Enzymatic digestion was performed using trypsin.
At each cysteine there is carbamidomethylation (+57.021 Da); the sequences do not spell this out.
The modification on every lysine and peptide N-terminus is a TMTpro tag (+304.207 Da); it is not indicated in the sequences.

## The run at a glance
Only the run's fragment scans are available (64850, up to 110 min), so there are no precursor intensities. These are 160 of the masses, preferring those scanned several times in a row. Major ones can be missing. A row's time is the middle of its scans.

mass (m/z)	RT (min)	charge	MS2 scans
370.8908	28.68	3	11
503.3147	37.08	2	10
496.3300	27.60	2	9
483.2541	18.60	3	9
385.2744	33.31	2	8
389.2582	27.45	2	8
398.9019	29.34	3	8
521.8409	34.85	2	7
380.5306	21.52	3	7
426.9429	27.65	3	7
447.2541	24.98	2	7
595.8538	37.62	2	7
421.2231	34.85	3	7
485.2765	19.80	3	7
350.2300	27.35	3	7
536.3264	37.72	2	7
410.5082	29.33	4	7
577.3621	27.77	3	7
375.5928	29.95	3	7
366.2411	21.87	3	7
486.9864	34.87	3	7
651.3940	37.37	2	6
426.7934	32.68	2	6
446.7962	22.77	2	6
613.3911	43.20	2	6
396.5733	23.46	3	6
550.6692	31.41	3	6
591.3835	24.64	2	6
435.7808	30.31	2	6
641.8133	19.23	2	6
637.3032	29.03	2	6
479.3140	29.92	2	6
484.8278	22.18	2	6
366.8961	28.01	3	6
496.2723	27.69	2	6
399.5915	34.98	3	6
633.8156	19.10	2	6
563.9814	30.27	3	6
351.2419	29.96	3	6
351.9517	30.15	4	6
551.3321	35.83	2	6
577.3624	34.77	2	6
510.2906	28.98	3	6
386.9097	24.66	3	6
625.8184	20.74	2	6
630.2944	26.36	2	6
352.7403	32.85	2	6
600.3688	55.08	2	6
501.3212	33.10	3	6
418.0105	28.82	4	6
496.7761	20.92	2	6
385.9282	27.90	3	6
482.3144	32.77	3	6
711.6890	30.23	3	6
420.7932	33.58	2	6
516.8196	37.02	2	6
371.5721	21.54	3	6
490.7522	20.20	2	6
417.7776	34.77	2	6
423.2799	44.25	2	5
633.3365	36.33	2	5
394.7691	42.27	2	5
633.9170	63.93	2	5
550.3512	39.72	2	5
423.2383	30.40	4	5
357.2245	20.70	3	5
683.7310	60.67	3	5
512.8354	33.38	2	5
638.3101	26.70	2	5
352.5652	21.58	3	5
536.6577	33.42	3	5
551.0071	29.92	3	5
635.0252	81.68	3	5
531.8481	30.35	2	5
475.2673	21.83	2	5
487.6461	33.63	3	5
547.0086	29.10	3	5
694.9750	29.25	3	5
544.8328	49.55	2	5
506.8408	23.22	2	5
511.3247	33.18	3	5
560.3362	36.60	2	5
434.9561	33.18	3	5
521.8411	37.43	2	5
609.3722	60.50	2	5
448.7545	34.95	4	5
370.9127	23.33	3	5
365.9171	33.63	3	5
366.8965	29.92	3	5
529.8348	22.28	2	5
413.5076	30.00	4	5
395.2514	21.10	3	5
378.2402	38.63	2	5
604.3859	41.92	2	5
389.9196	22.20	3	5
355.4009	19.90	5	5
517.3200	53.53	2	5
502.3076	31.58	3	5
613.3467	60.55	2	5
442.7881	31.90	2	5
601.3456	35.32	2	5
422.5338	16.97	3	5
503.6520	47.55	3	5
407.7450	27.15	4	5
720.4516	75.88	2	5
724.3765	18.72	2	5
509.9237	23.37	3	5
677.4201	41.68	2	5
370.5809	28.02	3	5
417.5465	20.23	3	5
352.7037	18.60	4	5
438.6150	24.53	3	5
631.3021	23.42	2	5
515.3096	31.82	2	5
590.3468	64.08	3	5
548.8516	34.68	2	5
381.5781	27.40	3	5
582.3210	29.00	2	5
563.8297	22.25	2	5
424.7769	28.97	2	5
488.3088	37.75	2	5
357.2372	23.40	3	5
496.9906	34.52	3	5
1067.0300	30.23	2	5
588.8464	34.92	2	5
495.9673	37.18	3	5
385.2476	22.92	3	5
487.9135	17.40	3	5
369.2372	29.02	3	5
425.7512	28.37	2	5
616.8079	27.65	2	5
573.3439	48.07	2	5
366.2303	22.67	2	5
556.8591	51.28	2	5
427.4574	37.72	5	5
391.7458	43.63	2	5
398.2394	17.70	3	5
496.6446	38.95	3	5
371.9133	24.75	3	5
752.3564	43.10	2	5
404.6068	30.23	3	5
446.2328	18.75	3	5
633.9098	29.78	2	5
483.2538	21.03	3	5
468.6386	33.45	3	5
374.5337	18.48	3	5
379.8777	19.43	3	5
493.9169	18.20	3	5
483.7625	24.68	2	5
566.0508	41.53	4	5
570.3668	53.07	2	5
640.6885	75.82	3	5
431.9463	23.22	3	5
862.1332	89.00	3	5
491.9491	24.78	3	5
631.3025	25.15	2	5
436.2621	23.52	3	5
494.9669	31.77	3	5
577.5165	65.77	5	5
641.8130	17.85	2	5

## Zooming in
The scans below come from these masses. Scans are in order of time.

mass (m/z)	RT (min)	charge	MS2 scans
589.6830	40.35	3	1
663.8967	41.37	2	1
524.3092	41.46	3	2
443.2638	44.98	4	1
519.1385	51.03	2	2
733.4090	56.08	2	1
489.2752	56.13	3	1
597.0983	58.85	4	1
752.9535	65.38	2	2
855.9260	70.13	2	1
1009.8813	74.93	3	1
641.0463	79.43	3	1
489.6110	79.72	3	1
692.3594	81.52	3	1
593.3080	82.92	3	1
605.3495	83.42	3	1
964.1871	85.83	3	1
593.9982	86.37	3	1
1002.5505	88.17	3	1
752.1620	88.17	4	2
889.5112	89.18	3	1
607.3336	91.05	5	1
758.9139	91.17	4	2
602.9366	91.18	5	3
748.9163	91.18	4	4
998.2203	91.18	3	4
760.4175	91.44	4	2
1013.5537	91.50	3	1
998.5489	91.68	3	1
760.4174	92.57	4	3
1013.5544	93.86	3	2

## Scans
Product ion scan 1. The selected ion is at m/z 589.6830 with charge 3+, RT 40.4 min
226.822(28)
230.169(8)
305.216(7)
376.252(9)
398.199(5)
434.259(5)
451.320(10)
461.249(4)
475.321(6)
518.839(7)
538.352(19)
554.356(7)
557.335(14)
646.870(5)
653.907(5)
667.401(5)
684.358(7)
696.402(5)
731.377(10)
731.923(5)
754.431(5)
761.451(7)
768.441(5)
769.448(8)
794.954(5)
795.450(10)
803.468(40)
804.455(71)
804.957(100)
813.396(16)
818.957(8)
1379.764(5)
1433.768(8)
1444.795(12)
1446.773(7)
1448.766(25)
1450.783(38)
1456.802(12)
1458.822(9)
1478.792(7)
Assignment: AVKEAAQSAGAR
Conf.: 0.90
Interpreted peaks: y8+ (731.377), b1+ (376.252), b10++ (761.451), tag ion (305.216), b5++ (554.356), b4++ (518.839), b2+ (475.321), y11++ (696.402), b7++ (653.907), y10++ (646.870), y5+ (461.249)

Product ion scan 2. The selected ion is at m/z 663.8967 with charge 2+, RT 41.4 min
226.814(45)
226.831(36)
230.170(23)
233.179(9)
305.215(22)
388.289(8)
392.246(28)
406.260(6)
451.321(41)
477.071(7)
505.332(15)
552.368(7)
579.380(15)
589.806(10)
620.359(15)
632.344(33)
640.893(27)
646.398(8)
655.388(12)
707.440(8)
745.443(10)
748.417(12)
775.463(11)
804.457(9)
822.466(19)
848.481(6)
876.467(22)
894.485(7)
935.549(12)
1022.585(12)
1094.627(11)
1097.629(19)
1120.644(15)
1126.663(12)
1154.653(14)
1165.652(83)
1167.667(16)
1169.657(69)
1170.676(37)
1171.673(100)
Assignment: SLQDAGK
Conf.: 0.70
Also possible: SLDQAGK (0.15)
Interpreted peaks, taking the likeliest candidate: y1+ (451.321), b1+ (392.246), tag ion (305.215), y5+ (822.466), b2+ (505.332), y3+ (579.380), prec-NH3++ (655.388), y6+ (935.549), b4+ (748.417), y5-H2O+ (804.457)

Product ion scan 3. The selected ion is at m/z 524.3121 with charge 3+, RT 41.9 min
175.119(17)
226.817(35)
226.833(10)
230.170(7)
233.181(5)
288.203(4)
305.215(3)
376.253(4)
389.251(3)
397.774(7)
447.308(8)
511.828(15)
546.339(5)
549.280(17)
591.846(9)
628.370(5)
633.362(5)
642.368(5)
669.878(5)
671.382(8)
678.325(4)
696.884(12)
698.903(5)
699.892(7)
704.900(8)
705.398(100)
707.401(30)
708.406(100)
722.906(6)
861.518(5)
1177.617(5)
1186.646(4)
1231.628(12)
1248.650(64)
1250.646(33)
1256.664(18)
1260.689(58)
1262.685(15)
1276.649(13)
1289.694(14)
Assignment: GKVECTLR
Conf.: 0.90
Interpreted peaks: y1+ (175.119), y4+ (549.280), b4++ (511.828), b5++ (591.846), b3++ (447.308), b2++ (397.774), b6++ (642.368), b6-H2O++ (633.362), y5+ (678.325), y2+ (288.203), tag ion (305.215), y3+ (389.251)

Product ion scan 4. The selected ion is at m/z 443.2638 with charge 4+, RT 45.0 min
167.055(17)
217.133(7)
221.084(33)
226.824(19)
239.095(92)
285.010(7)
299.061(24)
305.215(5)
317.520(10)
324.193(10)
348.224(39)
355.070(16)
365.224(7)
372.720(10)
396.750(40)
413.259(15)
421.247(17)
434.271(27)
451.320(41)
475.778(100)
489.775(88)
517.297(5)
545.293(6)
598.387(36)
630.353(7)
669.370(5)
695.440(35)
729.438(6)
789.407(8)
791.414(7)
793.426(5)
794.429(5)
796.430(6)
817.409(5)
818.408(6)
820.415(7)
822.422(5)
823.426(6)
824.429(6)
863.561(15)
Assignment: EGRPPHPPFK
Conf.: 0.99
Interpreted peaks: b6++ (489.775), y1+ (451.320), y4++ (396.750), y3++ (348.224), y2+ (598.387), y3+ (695.440), b5++ (421.247), b4++ (372.720), b3++ (324.193), b3-NH3+ (630.353), tag ion (305.215)

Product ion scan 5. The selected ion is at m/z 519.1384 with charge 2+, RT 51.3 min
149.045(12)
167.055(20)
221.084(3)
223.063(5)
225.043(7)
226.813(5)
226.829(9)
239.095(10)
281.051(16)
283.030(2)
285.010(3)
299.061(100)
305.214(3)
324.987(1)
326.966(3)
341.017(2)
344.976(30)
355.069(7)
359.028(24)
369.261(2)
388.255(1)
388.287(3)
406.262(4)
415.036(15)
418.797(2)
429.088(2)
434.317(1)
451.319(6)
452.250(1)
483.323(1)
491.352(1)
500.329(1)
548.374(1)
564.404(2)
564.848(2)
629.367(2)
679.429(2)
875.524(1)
Assignment: unidentified

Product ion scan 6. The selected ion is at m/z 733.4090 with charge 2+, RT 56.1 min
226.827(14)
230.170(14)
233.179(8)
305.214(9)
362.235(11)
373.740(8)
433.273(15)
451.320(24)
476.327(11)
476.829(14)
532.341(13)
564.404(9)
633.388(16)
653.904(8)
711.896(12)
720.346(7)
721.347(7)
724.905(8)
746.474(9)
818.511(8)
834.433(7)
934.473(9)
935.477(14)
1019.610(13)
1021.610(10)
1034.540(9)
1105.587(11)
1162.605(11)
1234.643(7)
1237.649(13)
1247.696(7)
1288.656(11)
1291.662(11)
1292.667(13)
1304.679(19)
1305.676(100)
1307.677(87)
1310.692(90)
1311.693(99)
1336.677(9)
Assignment: GAVTIATNMAGR
Conf.: 0.90
Interpreted peaks: b4+ (633.388), b2+ (433.273), b3+ (532.341), b1+ (362.235), b5+ (746.474), tag ion (305.214), y9+ (934.473), y7+ (720.346)

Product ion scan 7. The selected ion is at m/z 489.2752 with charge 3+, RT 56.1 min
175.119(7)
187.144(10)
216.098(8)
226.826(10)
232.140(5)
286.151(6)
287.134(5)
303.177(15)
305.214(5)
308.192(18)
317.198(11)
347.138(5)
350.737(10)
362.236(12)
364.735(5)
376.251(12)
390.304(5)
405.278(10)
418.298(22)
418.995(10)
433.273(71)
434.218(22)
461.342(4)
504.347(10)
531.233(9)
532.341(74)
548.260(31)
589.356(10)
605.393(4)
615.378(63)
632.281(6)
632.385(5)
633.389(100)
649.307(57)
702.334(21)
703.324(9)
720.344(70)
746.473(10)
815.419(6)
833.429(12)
Same neutral mass as scan 6, in a different charge state and at about the same time. Shared peaks include that scan's b1+, b2+, b3+, b4+, b5+ and y7+.
Assignment: GAVTIATNMAGR
Conf.: 0.99
Interpreted peaks: b4+ (633.389), b3+ (532.341), b2+ (433.273), y7+ (720.344), b4-H2O+ (615.378), y6+ (649.307), y5+ (548.260), y4+ (434.218), y7-H2O+ (702.334), y3+ (303.177), y8+ (833.429), b1+ (362.236), a3+ (504.347), a2+ (405.278), b5+ (746.473), y7-NH3+ (703.324), y5-NH3+ (531.233), internal-TN (216.098), y1+ (175.119), y6-NH3+ (632.281), y3-NH3+ (286.151), y8-H2O+ (815.419), y2+ (232.140), tag ion (305.214), internal-ATN (287.134), internal-TNM (347.138), a4+ (605.393)

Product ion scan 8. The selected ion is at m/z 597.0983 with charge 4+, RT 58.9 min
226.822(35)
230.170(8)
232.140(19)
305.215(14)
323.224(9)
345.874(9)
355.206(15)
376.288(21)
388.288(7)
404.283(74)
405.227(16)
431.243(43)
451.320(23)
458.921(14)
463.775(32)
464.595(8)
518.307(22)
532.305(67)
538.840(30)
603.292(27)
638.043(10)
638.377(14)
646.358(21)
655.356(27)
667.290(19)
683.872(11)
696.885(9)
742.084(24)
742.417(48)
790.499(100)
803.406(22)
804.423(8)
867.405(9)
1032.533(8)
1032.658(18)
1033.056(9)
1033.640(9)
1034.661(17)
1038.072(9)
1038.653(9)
Assignment: RTPTGTYIDGIKLEGR
Conf.: 0.90
Interpreted peaks: y7++ (538.840), b9++ (655.356), y2+ (232.140), tag ion (305.215), b12+++ iso1 (638.377), b10++ (683.872), b12+++ (638.043)

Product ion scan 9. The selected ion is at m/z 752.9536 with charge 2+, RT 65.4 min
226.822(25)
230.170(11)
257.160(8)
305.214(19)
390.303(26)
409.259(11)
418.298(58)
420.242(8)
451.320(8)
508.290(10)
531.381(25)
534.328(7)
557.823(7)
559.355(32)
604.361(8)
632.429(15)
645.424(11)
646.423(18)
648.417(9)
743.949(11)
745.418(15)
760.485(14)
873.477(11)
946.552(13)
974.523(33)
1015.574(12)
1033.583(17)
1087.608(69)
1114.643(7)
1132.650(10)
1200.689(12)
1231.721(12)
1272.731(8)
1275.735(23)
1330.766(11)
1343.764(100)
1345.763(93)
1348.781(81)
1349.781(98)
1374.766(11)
Assignment: ILTQGESVVVR
Conf.: 0.99
Interpreted peaks: y10+ (1087.608), b1+ (418.298), y9+ (974.523), y5+ (559.355), a1+ (390.303), b2+ (531.381), tag ion (305.214), b7+ (1033.583), b3+ (632.429), y7+ (745.418), b4+ (760.485), b6+ (946.552), b9+ (1231.721), b7-H2O+ (1015.574), prec-H2O++ (743.949), y8+ (873.477), b8+ (1132.650), y2-NH3+ (257.160), b8-H2O+ (1114.643)

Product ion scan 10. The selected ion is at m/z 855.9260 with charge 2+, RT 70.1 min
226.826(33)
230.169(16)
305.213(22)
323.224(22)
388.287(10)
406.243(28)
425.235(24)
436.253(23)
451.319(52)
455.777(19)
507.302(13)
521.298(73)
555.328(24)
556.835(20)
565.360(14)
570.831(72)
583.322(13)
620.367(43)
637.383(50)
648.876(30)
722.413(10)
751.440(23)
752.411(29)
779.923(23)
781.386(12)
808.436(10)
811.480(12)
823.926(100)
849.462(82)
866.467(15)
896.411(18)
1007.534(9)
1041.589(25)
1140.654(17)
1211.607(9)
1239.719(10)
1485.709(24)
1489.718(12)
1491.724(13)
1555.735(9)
Assignment: MFM(ox)DDWNK
Conf.: 0.99
Interpreted peaks: prec-CH4SO++ (823.926), y1+ (451.319), a2+ (555.328), b1+ (436.253), y3+ (751.440), tag ion (305.213), b5-CH4SO+ (896.411), y4+ (866.467), y2+ (565.360), b2+ (583.322), b4-CH4SO+ (781.386)

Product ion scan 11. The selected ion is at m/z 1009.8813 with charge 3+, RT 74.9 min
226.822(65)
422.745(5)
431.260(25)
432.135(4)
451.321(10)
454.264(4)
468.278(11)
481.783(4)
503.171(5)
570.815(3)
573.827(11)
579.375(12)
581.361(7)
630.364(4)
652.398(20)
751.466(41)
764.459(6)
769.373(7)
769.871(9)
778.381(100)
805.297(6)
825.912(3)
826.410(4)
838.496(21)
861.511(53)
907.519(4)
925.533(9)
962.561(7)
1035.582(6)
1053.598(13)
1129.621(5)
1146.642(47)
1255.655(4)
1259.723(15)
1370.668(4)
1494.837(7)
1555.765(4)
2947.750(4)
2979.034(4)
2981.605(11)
Assignment: YLAVSSQSDDNALVLPSTPGQQK via the M+1 peak
Conf.: 0.99
Interpreted peaks: y5+ (861.511), y8+ (1146.642), b4+ (751.466), y5++ (431.260), b5+ (838.496), b3+ (652.398), y9+ (1259.723), b7+ (1053.598), y2+ (579.375), y8++ (573.827), b1+ (468.278), y1+ (451.321), b6+ (925.533), y6+ (962.561), b2+ (581.361), y4+ (764.459), b7-H2O+ (1035.582), y5-NH3++ (422.745), y8-NH3+ (1129.621), b6-H2O+ (907.519), b12+ (1555.765), y6++ (481.783), y9++ (630.364), b9+ (1255.655), internal-SDDN (432.135), b10+ (1370.668)

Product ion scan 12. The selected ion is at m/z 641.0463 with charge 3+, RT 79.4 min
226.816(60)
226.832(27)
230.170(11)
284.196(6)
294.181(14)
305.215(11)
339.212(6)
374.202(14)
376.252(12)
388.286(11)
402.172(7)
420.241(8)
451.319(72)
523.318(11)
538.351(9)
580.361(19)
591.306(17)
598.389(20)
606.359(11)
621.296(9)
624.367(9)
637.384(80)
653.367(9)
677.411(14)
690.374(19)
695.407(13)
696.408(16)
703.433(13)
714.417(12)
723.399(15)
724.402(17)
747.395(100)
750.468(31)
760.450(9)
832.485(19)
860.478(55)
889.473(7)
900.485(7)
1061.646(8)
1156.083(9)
Assignment: DNGVGIPTILGEK
Conf.: 0.99
Interpreted peaks: b5+ (747.395), y3+ (637.384), y1+ (451.319), b6+ (860.478), y4+ (750.468), y2+ (580.361), a6+ (832.485), b4+ (690.374), b3+ (591.306), tag ion (305.215), b1+ (420.241), y7+ (1061.646), internal-ILG (284.196)

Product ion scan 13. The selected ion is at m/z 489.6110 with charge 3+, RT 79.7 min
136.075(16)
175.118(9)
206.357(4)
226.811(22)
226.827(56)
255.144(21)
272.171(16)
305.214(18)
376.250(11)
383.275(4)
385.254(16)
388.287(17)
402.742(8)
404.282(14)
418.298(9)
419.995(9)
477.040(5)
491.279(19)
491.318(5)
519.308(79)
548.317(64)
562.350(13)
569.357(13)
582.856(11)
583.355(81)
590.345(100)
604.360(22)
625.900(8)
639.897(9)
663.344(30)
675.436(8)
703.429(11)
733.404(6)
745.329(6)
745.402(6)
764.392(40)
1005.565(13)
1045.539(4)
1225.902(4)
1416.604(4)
Assignment: VDAITDYLPR
Conf.: 0.99
Interpreted peaks: b3+ (590.345), b2+ (519.308), y4+ (548.317), y6+ (764.392), y5+ (663.344), y2-NH3+ (255.144), tag ion (305.214), y3+ (385.254), y2+ (272.171), Y immonium (136.075), b1+ (404.282), a3+ (562.350), b4+ (703.429), y1+ (175.118), a4+ (675.436), a2+ (491.318)

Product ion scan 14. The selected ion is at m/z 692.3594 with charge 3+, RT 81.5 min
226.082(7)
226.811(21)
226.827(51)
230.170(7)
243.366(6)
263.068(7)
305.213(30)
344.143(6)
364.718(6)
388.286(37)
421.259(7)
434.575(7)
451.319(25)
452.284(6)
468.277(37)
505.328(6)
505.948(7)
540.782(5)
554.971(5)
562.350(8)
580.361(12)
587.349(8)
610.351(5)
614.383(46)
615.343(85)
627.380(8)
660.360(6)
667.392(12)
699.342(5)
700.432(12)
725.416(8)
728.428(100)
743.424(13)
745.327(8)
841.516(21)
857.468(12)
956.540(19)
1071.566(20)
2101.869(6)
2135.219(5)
Assignment: YFLLDDM(ox)NEKY
Conf.: 0.99
Interpreted peaks: b3+ (728.428), b2+ (615.343), y2+ (614.383), b1+ (468.277), tag ion (305.213), b4+ (841.516), b6+ (1071.566), b5+ (956.540), y3+ (743.424), y4+ (857.468), a3+ (700.432), y3-H2O+ (725.416), a2+ (587.349), internal-EK (562.350), internal-DM(ox) (263.068), internal-LDD (344.143)

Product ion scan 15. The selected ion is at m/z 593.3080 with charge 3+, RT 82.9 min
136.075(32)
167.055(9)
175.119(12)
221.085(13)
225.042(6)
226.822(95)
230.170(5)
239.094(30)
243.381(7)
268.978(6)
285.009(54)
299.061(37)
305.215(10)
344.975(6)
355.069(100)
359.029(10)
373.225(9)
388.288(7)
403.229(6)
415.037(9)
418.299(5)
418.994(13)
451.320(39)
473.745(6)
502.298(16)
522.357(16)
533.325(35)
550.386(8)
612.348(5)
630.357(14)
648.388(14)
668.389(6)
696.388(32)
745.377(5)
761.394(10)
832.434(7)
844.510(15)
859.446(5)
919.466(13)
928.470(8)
Assignment: LDYYSAMQVLDR
Conf.: 0.99
Interpreted peaks: b2+ (533.325), Y immonium (136.075), b3+ (696.388), y4+ (502.298), y5+ (630.357), y8+ (919.466), y1+ (175.119), y6+ (761.394), tag ion (305.215), b5-H2O+ (928.470), y7+ (832.434), a3+ (668.389), y3+ (403.229), b4+ (859.446), b1+ (418.299), y5-H2O+ (612.348)

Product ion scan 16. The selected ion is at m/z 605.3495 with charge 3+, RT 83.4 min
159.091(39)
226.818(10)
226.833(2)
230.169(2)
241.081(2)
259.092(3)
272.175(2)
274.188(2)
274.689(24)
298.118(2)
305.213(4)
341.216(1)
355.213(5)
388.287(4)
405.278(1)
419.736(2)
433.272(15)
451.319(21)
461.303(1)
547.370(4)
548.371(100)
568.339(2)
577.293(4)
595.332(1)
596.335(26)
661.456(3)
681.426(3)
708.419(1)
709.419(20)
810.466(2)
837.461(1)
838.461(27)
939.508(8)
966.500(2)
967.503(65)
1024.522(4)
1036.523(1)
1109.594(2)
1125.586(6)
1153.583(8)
Assignment: QYLEEWIPK
Conf.: 0.99
Interpreted peaks: y2+ (548.371), b5+ (967.503), W immonium (159.091), b4+ (838.461), b2+ (596.335), y2++ (274.689), y1+ (451.319), b3+ (709.419), b1+ (433.272), b6+ (1153.583), a5+ (939.508), a6+ (1125.586), tag ion (305.213), y3+ (661.456), a3+ (681.426), internal-EE (259.092), a2+ (568.339), internal-EE-H2O (241.081), a4+ (810.466), a1+ (405.278)

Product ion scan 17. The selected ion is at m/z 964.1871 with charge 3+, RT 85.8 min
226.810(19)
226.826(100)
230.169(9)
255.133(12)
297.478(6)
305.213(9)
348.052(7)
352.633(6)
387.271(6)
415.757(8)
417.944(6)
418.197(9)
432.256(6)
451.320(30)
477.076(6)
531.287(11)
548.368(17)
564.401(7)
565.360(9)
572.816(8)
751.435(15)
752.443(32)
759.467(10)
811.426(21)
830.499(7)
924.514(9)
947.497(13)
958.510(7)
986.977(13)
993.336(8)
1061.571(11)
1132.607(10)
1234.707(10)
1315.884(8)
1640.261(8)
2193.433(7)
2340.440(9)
Assignment: AVLGNAANEEIMQLAHLECAK
Conf.: 0.90
Interpreted peaks: y1+ (451.320), y4+ (811.426), y6++ (531.287), y6+ (1061.571), y7+ (1132.607), b5+ (759.467), y5+ (924.514), tag ion (305.213), b6+ (830.499), prec-NH3+++ (958.510)

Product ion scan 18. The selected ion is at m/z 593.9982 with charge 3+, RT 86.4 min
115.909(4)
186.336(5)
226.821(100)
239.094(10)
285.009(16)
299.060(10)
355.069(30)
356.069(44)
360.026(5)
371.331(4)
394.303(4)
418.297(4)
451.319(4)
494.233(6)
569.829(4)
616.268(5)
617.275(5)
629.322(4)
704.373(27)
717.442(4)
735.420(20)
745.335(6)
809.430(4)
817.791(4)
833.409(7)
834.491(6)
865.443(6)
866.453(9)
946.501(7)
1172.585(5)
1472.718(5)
Assignment: TISEVIEPIFGDR
Conf.: 0.90
Interpreted peaks: y6+ (704.373), b4+ (735.420), y8+ (946.501), y7+ (833.409), b5+ (834.491), y4+ (494.233)

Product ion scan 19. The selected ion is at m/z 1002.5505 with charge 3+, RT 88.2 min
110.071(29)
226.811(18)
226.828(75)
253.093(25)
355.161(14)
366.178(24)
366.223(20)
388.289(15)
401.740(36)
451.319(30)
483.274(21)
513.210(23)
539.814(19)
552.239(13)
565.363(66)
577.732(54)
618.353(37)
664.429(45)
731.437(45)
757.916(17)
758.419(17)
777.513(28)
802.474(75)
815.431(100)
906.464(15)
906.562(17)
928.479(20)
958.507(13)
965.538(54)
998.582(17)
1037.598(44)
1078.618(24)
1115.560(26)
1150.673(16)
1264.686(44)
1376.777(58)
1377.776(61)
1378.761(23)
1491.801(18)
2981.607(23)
Assignment: NQALAYLADLHDPEIMEIVNK
Conf.: 0.99
Interpreted peaks: b12++ (815.431), b5+ (802.474), y2+ (565.363), b10+ (1377.776), y9+ (1376.777), b6+ (965.538), y3+ (664.429), b4+ (731.437), y6+ (1037.598), b9+ (1264.686), b3+ (618.353), y1+ (451.319), H immonium (110.071), y4+ (777.513), internal-HD (253.093), b7+ (1078.618), internal-DLH (366.178), b14++ (928.479), y10+ (1491.801), b11++ iso1 (758.419), b11++ (757.916), y5+ (906.562), y7+ (1150.673)

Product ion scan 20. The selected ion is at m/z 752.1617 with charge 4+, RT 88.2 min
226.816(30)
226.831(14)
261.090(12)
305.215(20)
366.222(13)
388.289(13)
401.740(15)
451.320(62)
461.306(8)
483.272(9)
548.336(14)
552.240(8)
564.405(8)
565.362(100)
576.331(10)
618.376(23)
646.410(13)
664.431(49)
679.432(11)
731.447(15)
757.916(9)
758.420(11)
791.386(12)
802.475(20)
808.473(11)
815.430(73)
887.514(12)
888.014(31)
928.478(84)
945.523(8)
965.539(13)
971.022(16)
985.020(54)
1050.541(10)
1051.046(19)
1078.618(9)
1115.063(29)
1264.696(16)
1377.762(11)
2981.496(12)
Same neutral mass as scan 19, in a different charge state and at about the same time. Recurring here: that scan's b9+, b10+, b11++, b12++, b14++, y1+, y2+ and y3+.
Assignment: NQALAYLADLHDPEIMEIVNK
Conf.: 0.99
Interpreted peaks: y2+ (565.362), b14++ (928.478), b12++ (815.430), y1+ (451.320), b15++ (985.020), y3+ (664.431), b17++ (1115.063), tag ion (305.215), b5+ (802.475), b16++ iso1 (1051.046), b9+ (1264.696), y2-NH3+ (548.336), b6+ (965.539), internal-ME (261.090), b11++ iso1 (758.420), b10+ (1377.762), b16++ (1050.541), b11++ (757.916), b7+ (1078.618)

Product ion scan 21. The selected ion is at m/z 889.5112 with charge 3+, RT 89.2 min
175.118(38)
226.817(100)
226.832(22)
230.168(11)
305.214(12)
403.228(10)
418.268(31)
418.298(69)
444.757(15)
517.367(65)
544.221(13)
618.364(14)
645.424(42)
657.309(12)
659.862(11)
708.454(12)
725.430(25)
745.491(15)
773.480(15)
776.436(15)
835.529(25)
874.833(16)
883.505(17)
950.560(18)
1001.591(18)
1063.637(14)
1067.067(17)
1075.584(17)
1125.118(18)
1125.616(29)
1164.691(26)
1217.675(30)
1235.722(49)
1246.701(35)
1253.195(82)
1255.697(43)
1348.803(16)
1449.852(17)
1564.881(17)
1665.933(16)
Assignment: LVQQDLTDTLATLDKIDR
Conf.: 0.99
Interpreted peaks: b1+ (418.298), b2+ (517.367), y8+ (1235.722), b3+ (645.424), y1+ (175.118), b17++ (1246.701), y4++ (418.268), b8+ (1217.675), y17++ iso1 (1125.616), y7+ (1164.691), y4+ (835.529), y10++ (725.430), y5+ (950.560), b6+ (1001.591), y17++ (1125.118), y11+ (1564.881), y16++ (1075.584), prec-H2O+++ (883.505), y16-NH3++ (1067.067), y10+ (1449.852), y12+ (1665.933), y9+ (1348.803), b4+ (773.480), a4+ (745.491), y8++ (618.364), y6+ (1063.637), tag ion (305.214), y3+ (403.228)

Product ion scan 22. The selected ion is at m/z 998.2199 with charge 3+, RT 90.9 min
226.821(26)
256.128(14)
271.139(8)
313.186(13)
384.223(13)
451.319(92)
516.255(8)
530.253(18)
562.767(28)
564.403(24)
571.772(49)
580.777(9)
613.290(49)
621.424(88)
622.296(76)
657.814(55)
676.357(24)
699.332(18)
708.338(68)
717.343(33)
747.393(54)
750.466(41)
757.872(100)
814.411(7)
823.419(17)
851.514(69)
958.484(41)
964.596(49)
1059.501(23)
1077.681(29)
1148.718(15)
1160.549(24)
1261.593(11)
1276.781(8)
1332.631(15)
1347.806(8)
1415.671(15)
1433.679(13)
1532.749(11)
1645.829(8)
Assignment: ANDAAGD(-h2o)GTTTATVLAQAIITEGLK
Conf.: 0.45
Also possible: ANDAAGDGT(-h2o)TTATVLAQAIITEGLK (0.40)
Interpreted peaks, taking the likeliest candidate: y1+ (451.319), y3+ (621.424), y5+ (851.514), b5+ (747.393), y6+ (964.596), y4+ (750.466), y7+ (1077.681), b4+ (676.357), y2+ (564.403), b10+ (1160.549), b9+ (1059.501), y8+ (1148.718), b13-H2O+ (1415.671), b12+ (1332.631), internal-LAQ (313.186), b13+ (1433.679), internal-LAQA (384.223), b14+ (1532.749), b11+ (1261.593), y9+ (1276.781), internal-AQA (271.139), b15+ (1645.829), y10+ (1347.806)

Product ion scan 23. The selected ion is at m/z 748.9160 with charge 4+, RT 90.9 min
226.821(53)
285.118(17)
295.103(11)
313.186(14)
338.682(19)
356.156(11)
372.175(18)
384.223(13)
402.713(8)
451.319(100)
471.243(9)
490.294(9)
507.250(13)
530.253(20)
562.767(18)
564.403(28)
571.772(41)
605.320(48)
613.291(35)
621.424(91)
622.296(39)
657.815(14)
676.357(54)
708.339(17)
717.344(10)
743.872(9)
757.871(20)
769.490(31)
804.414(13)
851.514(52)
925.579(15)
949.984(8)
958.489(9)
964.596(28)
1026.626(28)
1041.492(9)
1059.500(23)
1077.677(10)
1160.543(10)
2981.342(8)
Assignment: ANDAAGD(-h2o)GTTTATVLAQAIITEGLK
Conf.: 0.45
Also possible: ANDAAGDGT(-h2o)TTATVLAQAIITEGLK (0.45)
Interpreted peaks, taking the likeliest candidate: y1+ (451.319), y3+ (621.424), b4+ (676.357), y5+ (851.514), b3+ (605.320), y2+ (564.403), y6+ (964.596), b9+ (1059.500), internal-LAQ (313.186), b6+ (804.414), internal-LAQA (384.223), y7+ (1077.677), b10+ (1160.543), b2+ (490.294), b9-H2O+ (1041.492)

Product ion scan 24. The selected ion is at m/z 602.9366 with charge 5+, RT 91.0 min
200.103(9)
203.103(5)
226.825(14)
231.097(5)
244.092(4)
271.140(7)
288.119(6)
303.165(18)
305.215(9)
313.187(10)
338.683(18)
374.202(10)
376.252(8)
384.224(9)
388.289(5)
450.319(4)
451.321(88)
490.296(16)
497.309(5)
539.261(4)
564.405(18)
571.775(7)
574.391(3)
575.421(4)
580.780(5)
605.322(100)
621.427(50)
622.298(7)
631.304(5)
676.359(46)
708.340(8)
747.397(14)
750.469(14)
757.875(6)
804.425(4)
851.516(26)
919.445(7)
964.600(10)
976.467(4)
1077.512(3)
Assignment: ANDAAGDGTTTATVLAQAIITEGLK
Conf.: 0.99
Interpreted peaks: b3+ (605.322), y1+ (451.321), y3+ (621.427), b4+ (676.359), y5+ (851.516), y2+ (564.405), b2+ (490.296), y4+ (750.469), b5+ (747.397), internal-LAQ (313.187), y6+ (964.600), internal-LAQA (384.224), tag ion (305.215), internal-AQ (200.103), b1+ (376.252), internal-AQA (271.140), b7+ (919.445), internal-TEG (288.119), internal-TE (231.097), internal-TT (203.103), b8+ (976.467), b6+ (804.425), internal-AGD (244.092), b9+ (1077.512)

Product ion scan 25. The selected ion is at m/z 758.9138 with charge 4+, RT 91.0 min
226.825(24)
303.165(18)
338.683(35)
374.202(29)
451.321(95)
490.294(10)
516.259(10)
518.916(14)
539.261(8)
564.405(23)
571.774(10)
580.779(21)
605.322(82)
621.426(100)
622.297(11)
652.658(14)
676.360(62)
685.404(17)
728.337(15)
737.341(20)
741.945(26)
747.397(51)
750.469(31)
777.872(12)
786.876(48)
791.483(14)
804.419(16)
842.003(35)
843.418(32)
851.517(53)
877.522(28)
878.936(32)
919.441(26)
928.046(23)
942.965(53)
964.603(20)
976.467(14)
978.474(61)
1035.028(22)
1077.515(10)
Assignment: unknown

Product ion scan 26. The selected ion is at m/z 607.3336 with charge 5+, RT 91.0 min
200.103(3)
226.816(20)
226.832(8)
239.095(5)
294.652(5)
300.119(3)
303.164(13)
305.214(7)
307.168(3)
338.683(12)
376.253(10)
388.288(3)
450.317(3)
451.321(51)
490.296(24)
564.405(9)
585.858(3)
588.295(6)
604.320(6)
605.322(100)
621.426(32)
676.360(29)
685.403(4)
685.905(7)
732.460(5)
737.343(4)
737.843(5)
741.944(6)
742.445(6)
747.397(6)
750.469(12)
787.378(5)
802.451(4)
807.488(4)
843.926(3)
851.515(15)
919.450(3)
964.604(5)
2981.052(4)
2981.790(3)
Assignment: unknown

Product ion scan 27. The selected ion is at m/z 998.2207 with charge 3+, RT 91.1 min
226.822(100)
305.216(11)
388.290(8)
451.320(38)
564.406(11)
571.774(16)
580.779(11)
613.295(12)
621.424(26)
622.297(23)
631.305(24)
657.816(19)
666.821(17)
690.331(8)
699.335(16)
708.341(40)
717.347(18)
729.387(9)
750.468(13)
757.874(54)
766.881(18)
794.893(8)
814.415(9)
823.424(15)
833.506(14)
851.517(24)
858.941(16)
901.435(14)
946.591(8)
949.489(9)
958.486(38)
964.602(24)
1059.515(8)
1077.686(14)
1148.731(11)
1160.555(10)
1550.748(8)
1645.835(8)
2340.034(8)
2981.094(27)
Compared with scan 24, this peptide measures about 18.01 Da lighter. Recurring here: that scan's y1+, y2+, y3+, y4+, y5+ and y6+. Shifted by that mass: scan 24's b5+ to 729.387, b7+ to 901.435, b9+ to 1059.515.
Assignment: AND(-h2o)AAGDGTTTATVLAQAIITEGLK
Conf.: 0.80
Also possible: ANDAAGD(-h2o)GTTTATVLAQAIITEGLK (0.05)
Interpreted peaks, taking the likeliest candidate: y1+ (451.320), y3+ (621.424), y5+ (851.517), y6+ (964.602), y7+ (1077.686), y5-H2O+ (833.506), b7+ (901.435), y4+ (750.468), y8+ (1148.731), y2+ (564.406), tag ion (305.216), b10+ (1160.555), b5+ (729.387), b9+ (1059.515), b15+ (1645.835), y6-H2O+ (946.591)

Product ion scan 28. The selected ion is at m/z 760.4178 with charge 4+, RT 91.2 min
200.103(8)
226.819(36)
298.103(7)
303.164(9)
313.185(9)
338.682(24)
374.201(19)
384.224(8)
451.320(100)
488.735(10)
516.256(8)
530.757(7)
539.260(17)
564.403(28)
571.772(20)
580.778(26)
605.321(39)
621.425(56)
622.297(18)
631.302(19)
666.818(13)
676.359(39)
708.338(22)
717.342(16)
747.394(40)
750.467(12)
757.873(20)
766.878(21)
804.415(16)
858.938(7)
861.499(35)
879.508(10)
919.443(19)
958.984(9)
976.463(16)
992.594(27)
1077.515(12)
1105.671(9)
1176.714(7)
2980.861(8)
Relative to scan 24, this peptide measures about 28.00 Da heavier. The peaks in common include that scan's b6+, b7+, b8+, b9+, y1+, y2+, y3+ and y4+. Moved by the same mass: that scan's y5+ to 879.508, y6+ to 992.594.
Assignment: ANDAAGDGTTTATVLAQAIIT(fo)EGLK
Conf.: 0.90
Interpreted peaks: y1+ (451.320), y3+ (621.425), b5+ (747.394), b4+ (676.359), b3+ (605.321), y5-H2O+ (861.499), y2+ (564.403), y6+ (992.594), b7+ (919.443), b6+ (804.415), b8+ (976.463), y4+ (750.467), b9+ (1077.515), y5+ (879.508), internal-LAQ (313.185), y7+ (1105.671), internal-LAQA (384.224), internal-AQ (200.103), y8+ (1176.714)

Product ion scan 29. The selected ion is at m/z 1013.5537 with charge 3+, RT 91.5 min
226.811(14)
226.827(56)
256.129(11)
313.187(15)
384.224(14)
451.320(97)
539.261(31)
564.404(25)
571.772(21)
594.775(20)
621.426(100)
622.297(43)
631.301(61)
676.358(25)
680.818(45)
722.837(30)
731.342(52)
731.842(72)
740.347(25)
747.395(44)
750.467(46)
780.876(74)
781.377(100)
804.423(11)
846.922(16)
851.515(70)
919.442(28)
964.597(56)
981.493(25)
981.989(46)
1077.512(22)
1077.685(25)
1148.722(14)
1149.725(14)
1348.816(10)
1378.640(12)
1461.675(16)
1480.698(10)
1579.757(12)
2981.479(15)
Assignment: ANDAAGDGTT(fo)TATVLAQAIITEGLK
Conf.: 0.45
Also possible: ANDAAGDGTTT(fo)ATVLAQAIITEGLK (0.40)
Interpreted peaks, taking the likeliest candidate: y3+ (621.426), y1+ (451.320), y5+ (851.515), y6+ (964.597), y4+ (750.467), b5+ (747.395), b7+ (919.442), b4+ (676.358), y7+ (1077.685), y2+ (564.404), b9+ (1077.512), b13-H2O+ (1461.675), internal-LAQ (313.187), y8+ iso1 (1149.725), y8+ (1148.722), internal-LAQA (384.224), b12+ (1378.640), b6+ (804.423)

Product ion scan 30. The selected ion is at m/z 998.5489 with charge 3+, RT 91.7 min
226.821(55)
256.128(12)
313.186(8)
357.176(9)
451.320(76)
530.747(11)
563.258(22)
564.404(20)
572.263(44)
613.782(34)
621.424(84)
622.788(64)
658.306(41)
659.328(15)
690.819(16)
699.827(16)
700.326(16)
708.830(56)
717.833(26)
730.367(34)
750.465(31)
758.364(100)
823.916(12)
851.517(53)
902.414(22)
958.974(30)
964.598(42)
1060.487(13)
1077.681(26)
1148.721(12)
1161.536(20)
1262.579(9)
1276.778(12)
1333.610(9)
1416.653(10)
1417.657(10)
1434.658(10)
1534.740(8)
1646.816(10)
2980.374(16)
Compared with scan 24, this peptide measures about 17.02 Da lighter. Recurring here: scan 24's y1+, y2+, y3+, y4+, y5+ and y6+. Shifted by that mass: that scan's b4+ to 659.328, b5+ to 730.367, b7+ to 902.414, b9+ to 1060.487.
Assignment: AN(-nh3)DAAGDGTTTATVLAQAIITEGLK
Conf.: 0.70
Interpreted peaks: y3+ (621.424), y1+ (451.320), y5+ (851.517), y6+ (964.598), b5+ (730.367), y4+ (750.465), y7+ (1077.681), b7+ (902.414), y2+ (564.404), b10+ (1161.536), b4+ (659.328), b9+ (1060.487), y8+ (1148.721), y9+ (1276.778), b13-H2O+ iso1 (1417.657), b13-H2O+ (1416.653), b13+ (1434.658), b15+ (1646.816), b12+ (1333.610), b11+ (1262.579), internal-LAQ (313.186)

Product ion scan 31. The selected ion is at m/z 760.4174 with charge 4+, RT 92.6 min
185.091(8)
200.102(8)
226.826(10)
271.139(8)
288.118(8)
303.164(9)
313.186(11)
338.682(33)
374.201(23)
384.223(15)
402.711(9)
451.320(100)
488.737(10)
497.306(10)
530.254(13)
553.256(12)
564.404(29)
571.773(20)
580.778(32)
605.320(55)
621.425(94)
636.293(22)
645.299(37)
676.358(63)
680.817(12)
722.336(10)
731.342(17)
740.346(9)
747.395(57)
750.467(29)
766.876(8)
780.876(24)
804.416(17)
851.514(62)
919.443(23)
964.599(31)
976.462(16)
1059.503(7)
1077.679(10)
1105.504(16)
The same precursor as scan 28. A modification may sit on another residue here, which would move the fragments between the two sites. Recurring here: scan 28's b5+, b6+, b7+, b8+, y1+, y2+, y3+ and y4+.
Assignment: ANDAAGDGT(fo)TTATVLAQAIITEGLK
Conf.: 0.75
Also possible: ANDAAGDGTT(fo)TATVLAQAIITEGLK (0.05)
Interpreted peaks, taking the likeliest candidate: y1+ (451.320), y3+ (621.425), b4+ (676.358), y5+ (851.514), b5+ (747.395), b3+ (605.320), y6+ (964.599), y4+ (750.467), y2+ (564.404), b7+ (919.443), b6+ (804.416), b9+ (1105.504), b8+ (976.462), internal-LAQA (384.223), internal-LAQ (313.186), y7+ (1077.679), internal-AQA (271.139), internal-GT(fo)T (288.118), internal-AQ (200.102)

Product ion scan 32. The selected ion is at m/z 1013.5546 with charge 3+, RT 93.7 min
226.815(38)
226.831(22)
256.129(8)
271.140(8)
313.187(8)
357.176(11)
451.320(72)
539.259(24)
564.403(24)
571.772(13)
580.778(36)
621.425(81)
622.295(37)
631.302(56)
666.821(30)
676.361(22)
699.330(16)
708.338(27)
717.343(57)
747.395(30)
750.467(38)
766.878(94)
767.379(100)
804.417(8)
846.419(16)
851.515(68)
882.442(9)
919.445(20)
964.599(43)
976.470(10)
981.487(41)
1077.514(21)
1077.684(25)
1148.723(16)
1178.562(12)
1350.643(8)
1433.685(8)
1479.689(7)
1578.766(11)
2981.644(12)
The same neutral mass as scan 28, at another charge, but 2 min later. A modification may sit on another residue here, which would move the fragments between the two sites. Shared peaks include that scan's b6+, b7+, b8+, b9+, y1+, y2+, y3+ and y4+.
Assignment: ANDAAGDGTTTAT(fo)VLAQAIITEGLK
Conf.: 0.75
Also possible: ANDAAGDGTTT(fo)ATVLAQAIITEGLK (0.10)
Interpreted peaks, taking the likeliest candidate: y3+ (621.425), y1+ (451.320), y5+ (851.515), y6+ (964.599), y4+ (750.467), b5+ (747.395), y7+ (1077.684), y2+ (564.403), b4+ (676.361), b9+ (1077.514), b7+ (919.445), y8+ (1148.723), b10+ (1178.562), b14+ (1578.766), b8+ (976.470), b6+ (804.417), internal-AQA (271.140), internal-LAQ (313.187), b12+ (1350.643), b13+ (1479.689)

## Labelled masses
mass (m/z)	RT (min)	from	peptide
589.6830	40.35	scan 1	AVKEAAQSAGAR
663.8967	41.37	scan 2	SLQDAGK (uncertain)
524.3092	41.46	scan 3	GKVECTLR
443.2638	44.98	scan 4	EGRPPHPPFK
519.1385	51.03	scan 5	unassigned
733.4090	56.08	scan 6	GAVTIATNMAGR
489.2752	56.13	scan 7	GAVTIATNMAGR
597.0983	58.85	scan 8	RTPTGTYIDGIKLEGR
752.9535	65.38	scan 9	ILTQGESVVVR
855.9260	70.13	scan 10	MFM(ox)DDWNK
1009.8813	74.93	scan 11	YLAVSSQSDDNALVLPSTPGQQK via the M+1 peak
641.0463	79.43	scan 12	DNGVGIPTILGEK
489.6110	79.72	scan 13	VDAITDYLPR
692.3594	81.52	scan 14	YFLLDDM(ox)NEKY
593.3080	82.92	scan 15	LDYYSAMQVLDR
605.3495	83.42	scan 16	QYLEEWIPK
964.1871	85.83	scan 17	AVLGNAANEEIMQLAHLECAK
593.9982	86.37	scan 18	TISEVIEPIFGDR
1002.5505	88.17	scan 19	NQALAYLADLHDPEIMEIVNK
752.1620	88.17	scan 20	NQALAYLADLHDPEIMEIVNK
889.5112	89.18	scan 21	LVQQDLTDTLATLDKIDR
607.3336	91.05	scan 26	unassigned
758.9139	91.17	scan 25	unassigned
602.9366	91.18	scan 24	ANDAAGDGTTTATVLAQAIITEGLK
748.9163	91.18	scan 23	ANDAAGD(-h2o)GTTTATVLAQAIITEGLK (site uncertain)
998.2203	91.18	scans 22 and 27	AND(-h2o)AAGDGTTTATVLAQAIITEGLK (site uncertain)
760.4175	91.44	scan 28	ANDAAGDGTTTATVLAQAIIT(fo)EGLK
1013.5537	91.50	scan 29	ANDAAGDGTT(fo)TATVLAQAIITEGLK (site uncertain)
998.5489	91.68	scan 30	AN(-nh3)DAAGDGTTTATVLAQAIITEGLK (uncertain)
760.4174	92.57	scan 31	ANDAAGDGT(fo)TTATVLAQAIITEGLK (uncertain)
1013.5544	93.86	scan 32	ANDAAGDGTTTAT(fo)VLAQAIITEGLK (site uncertain)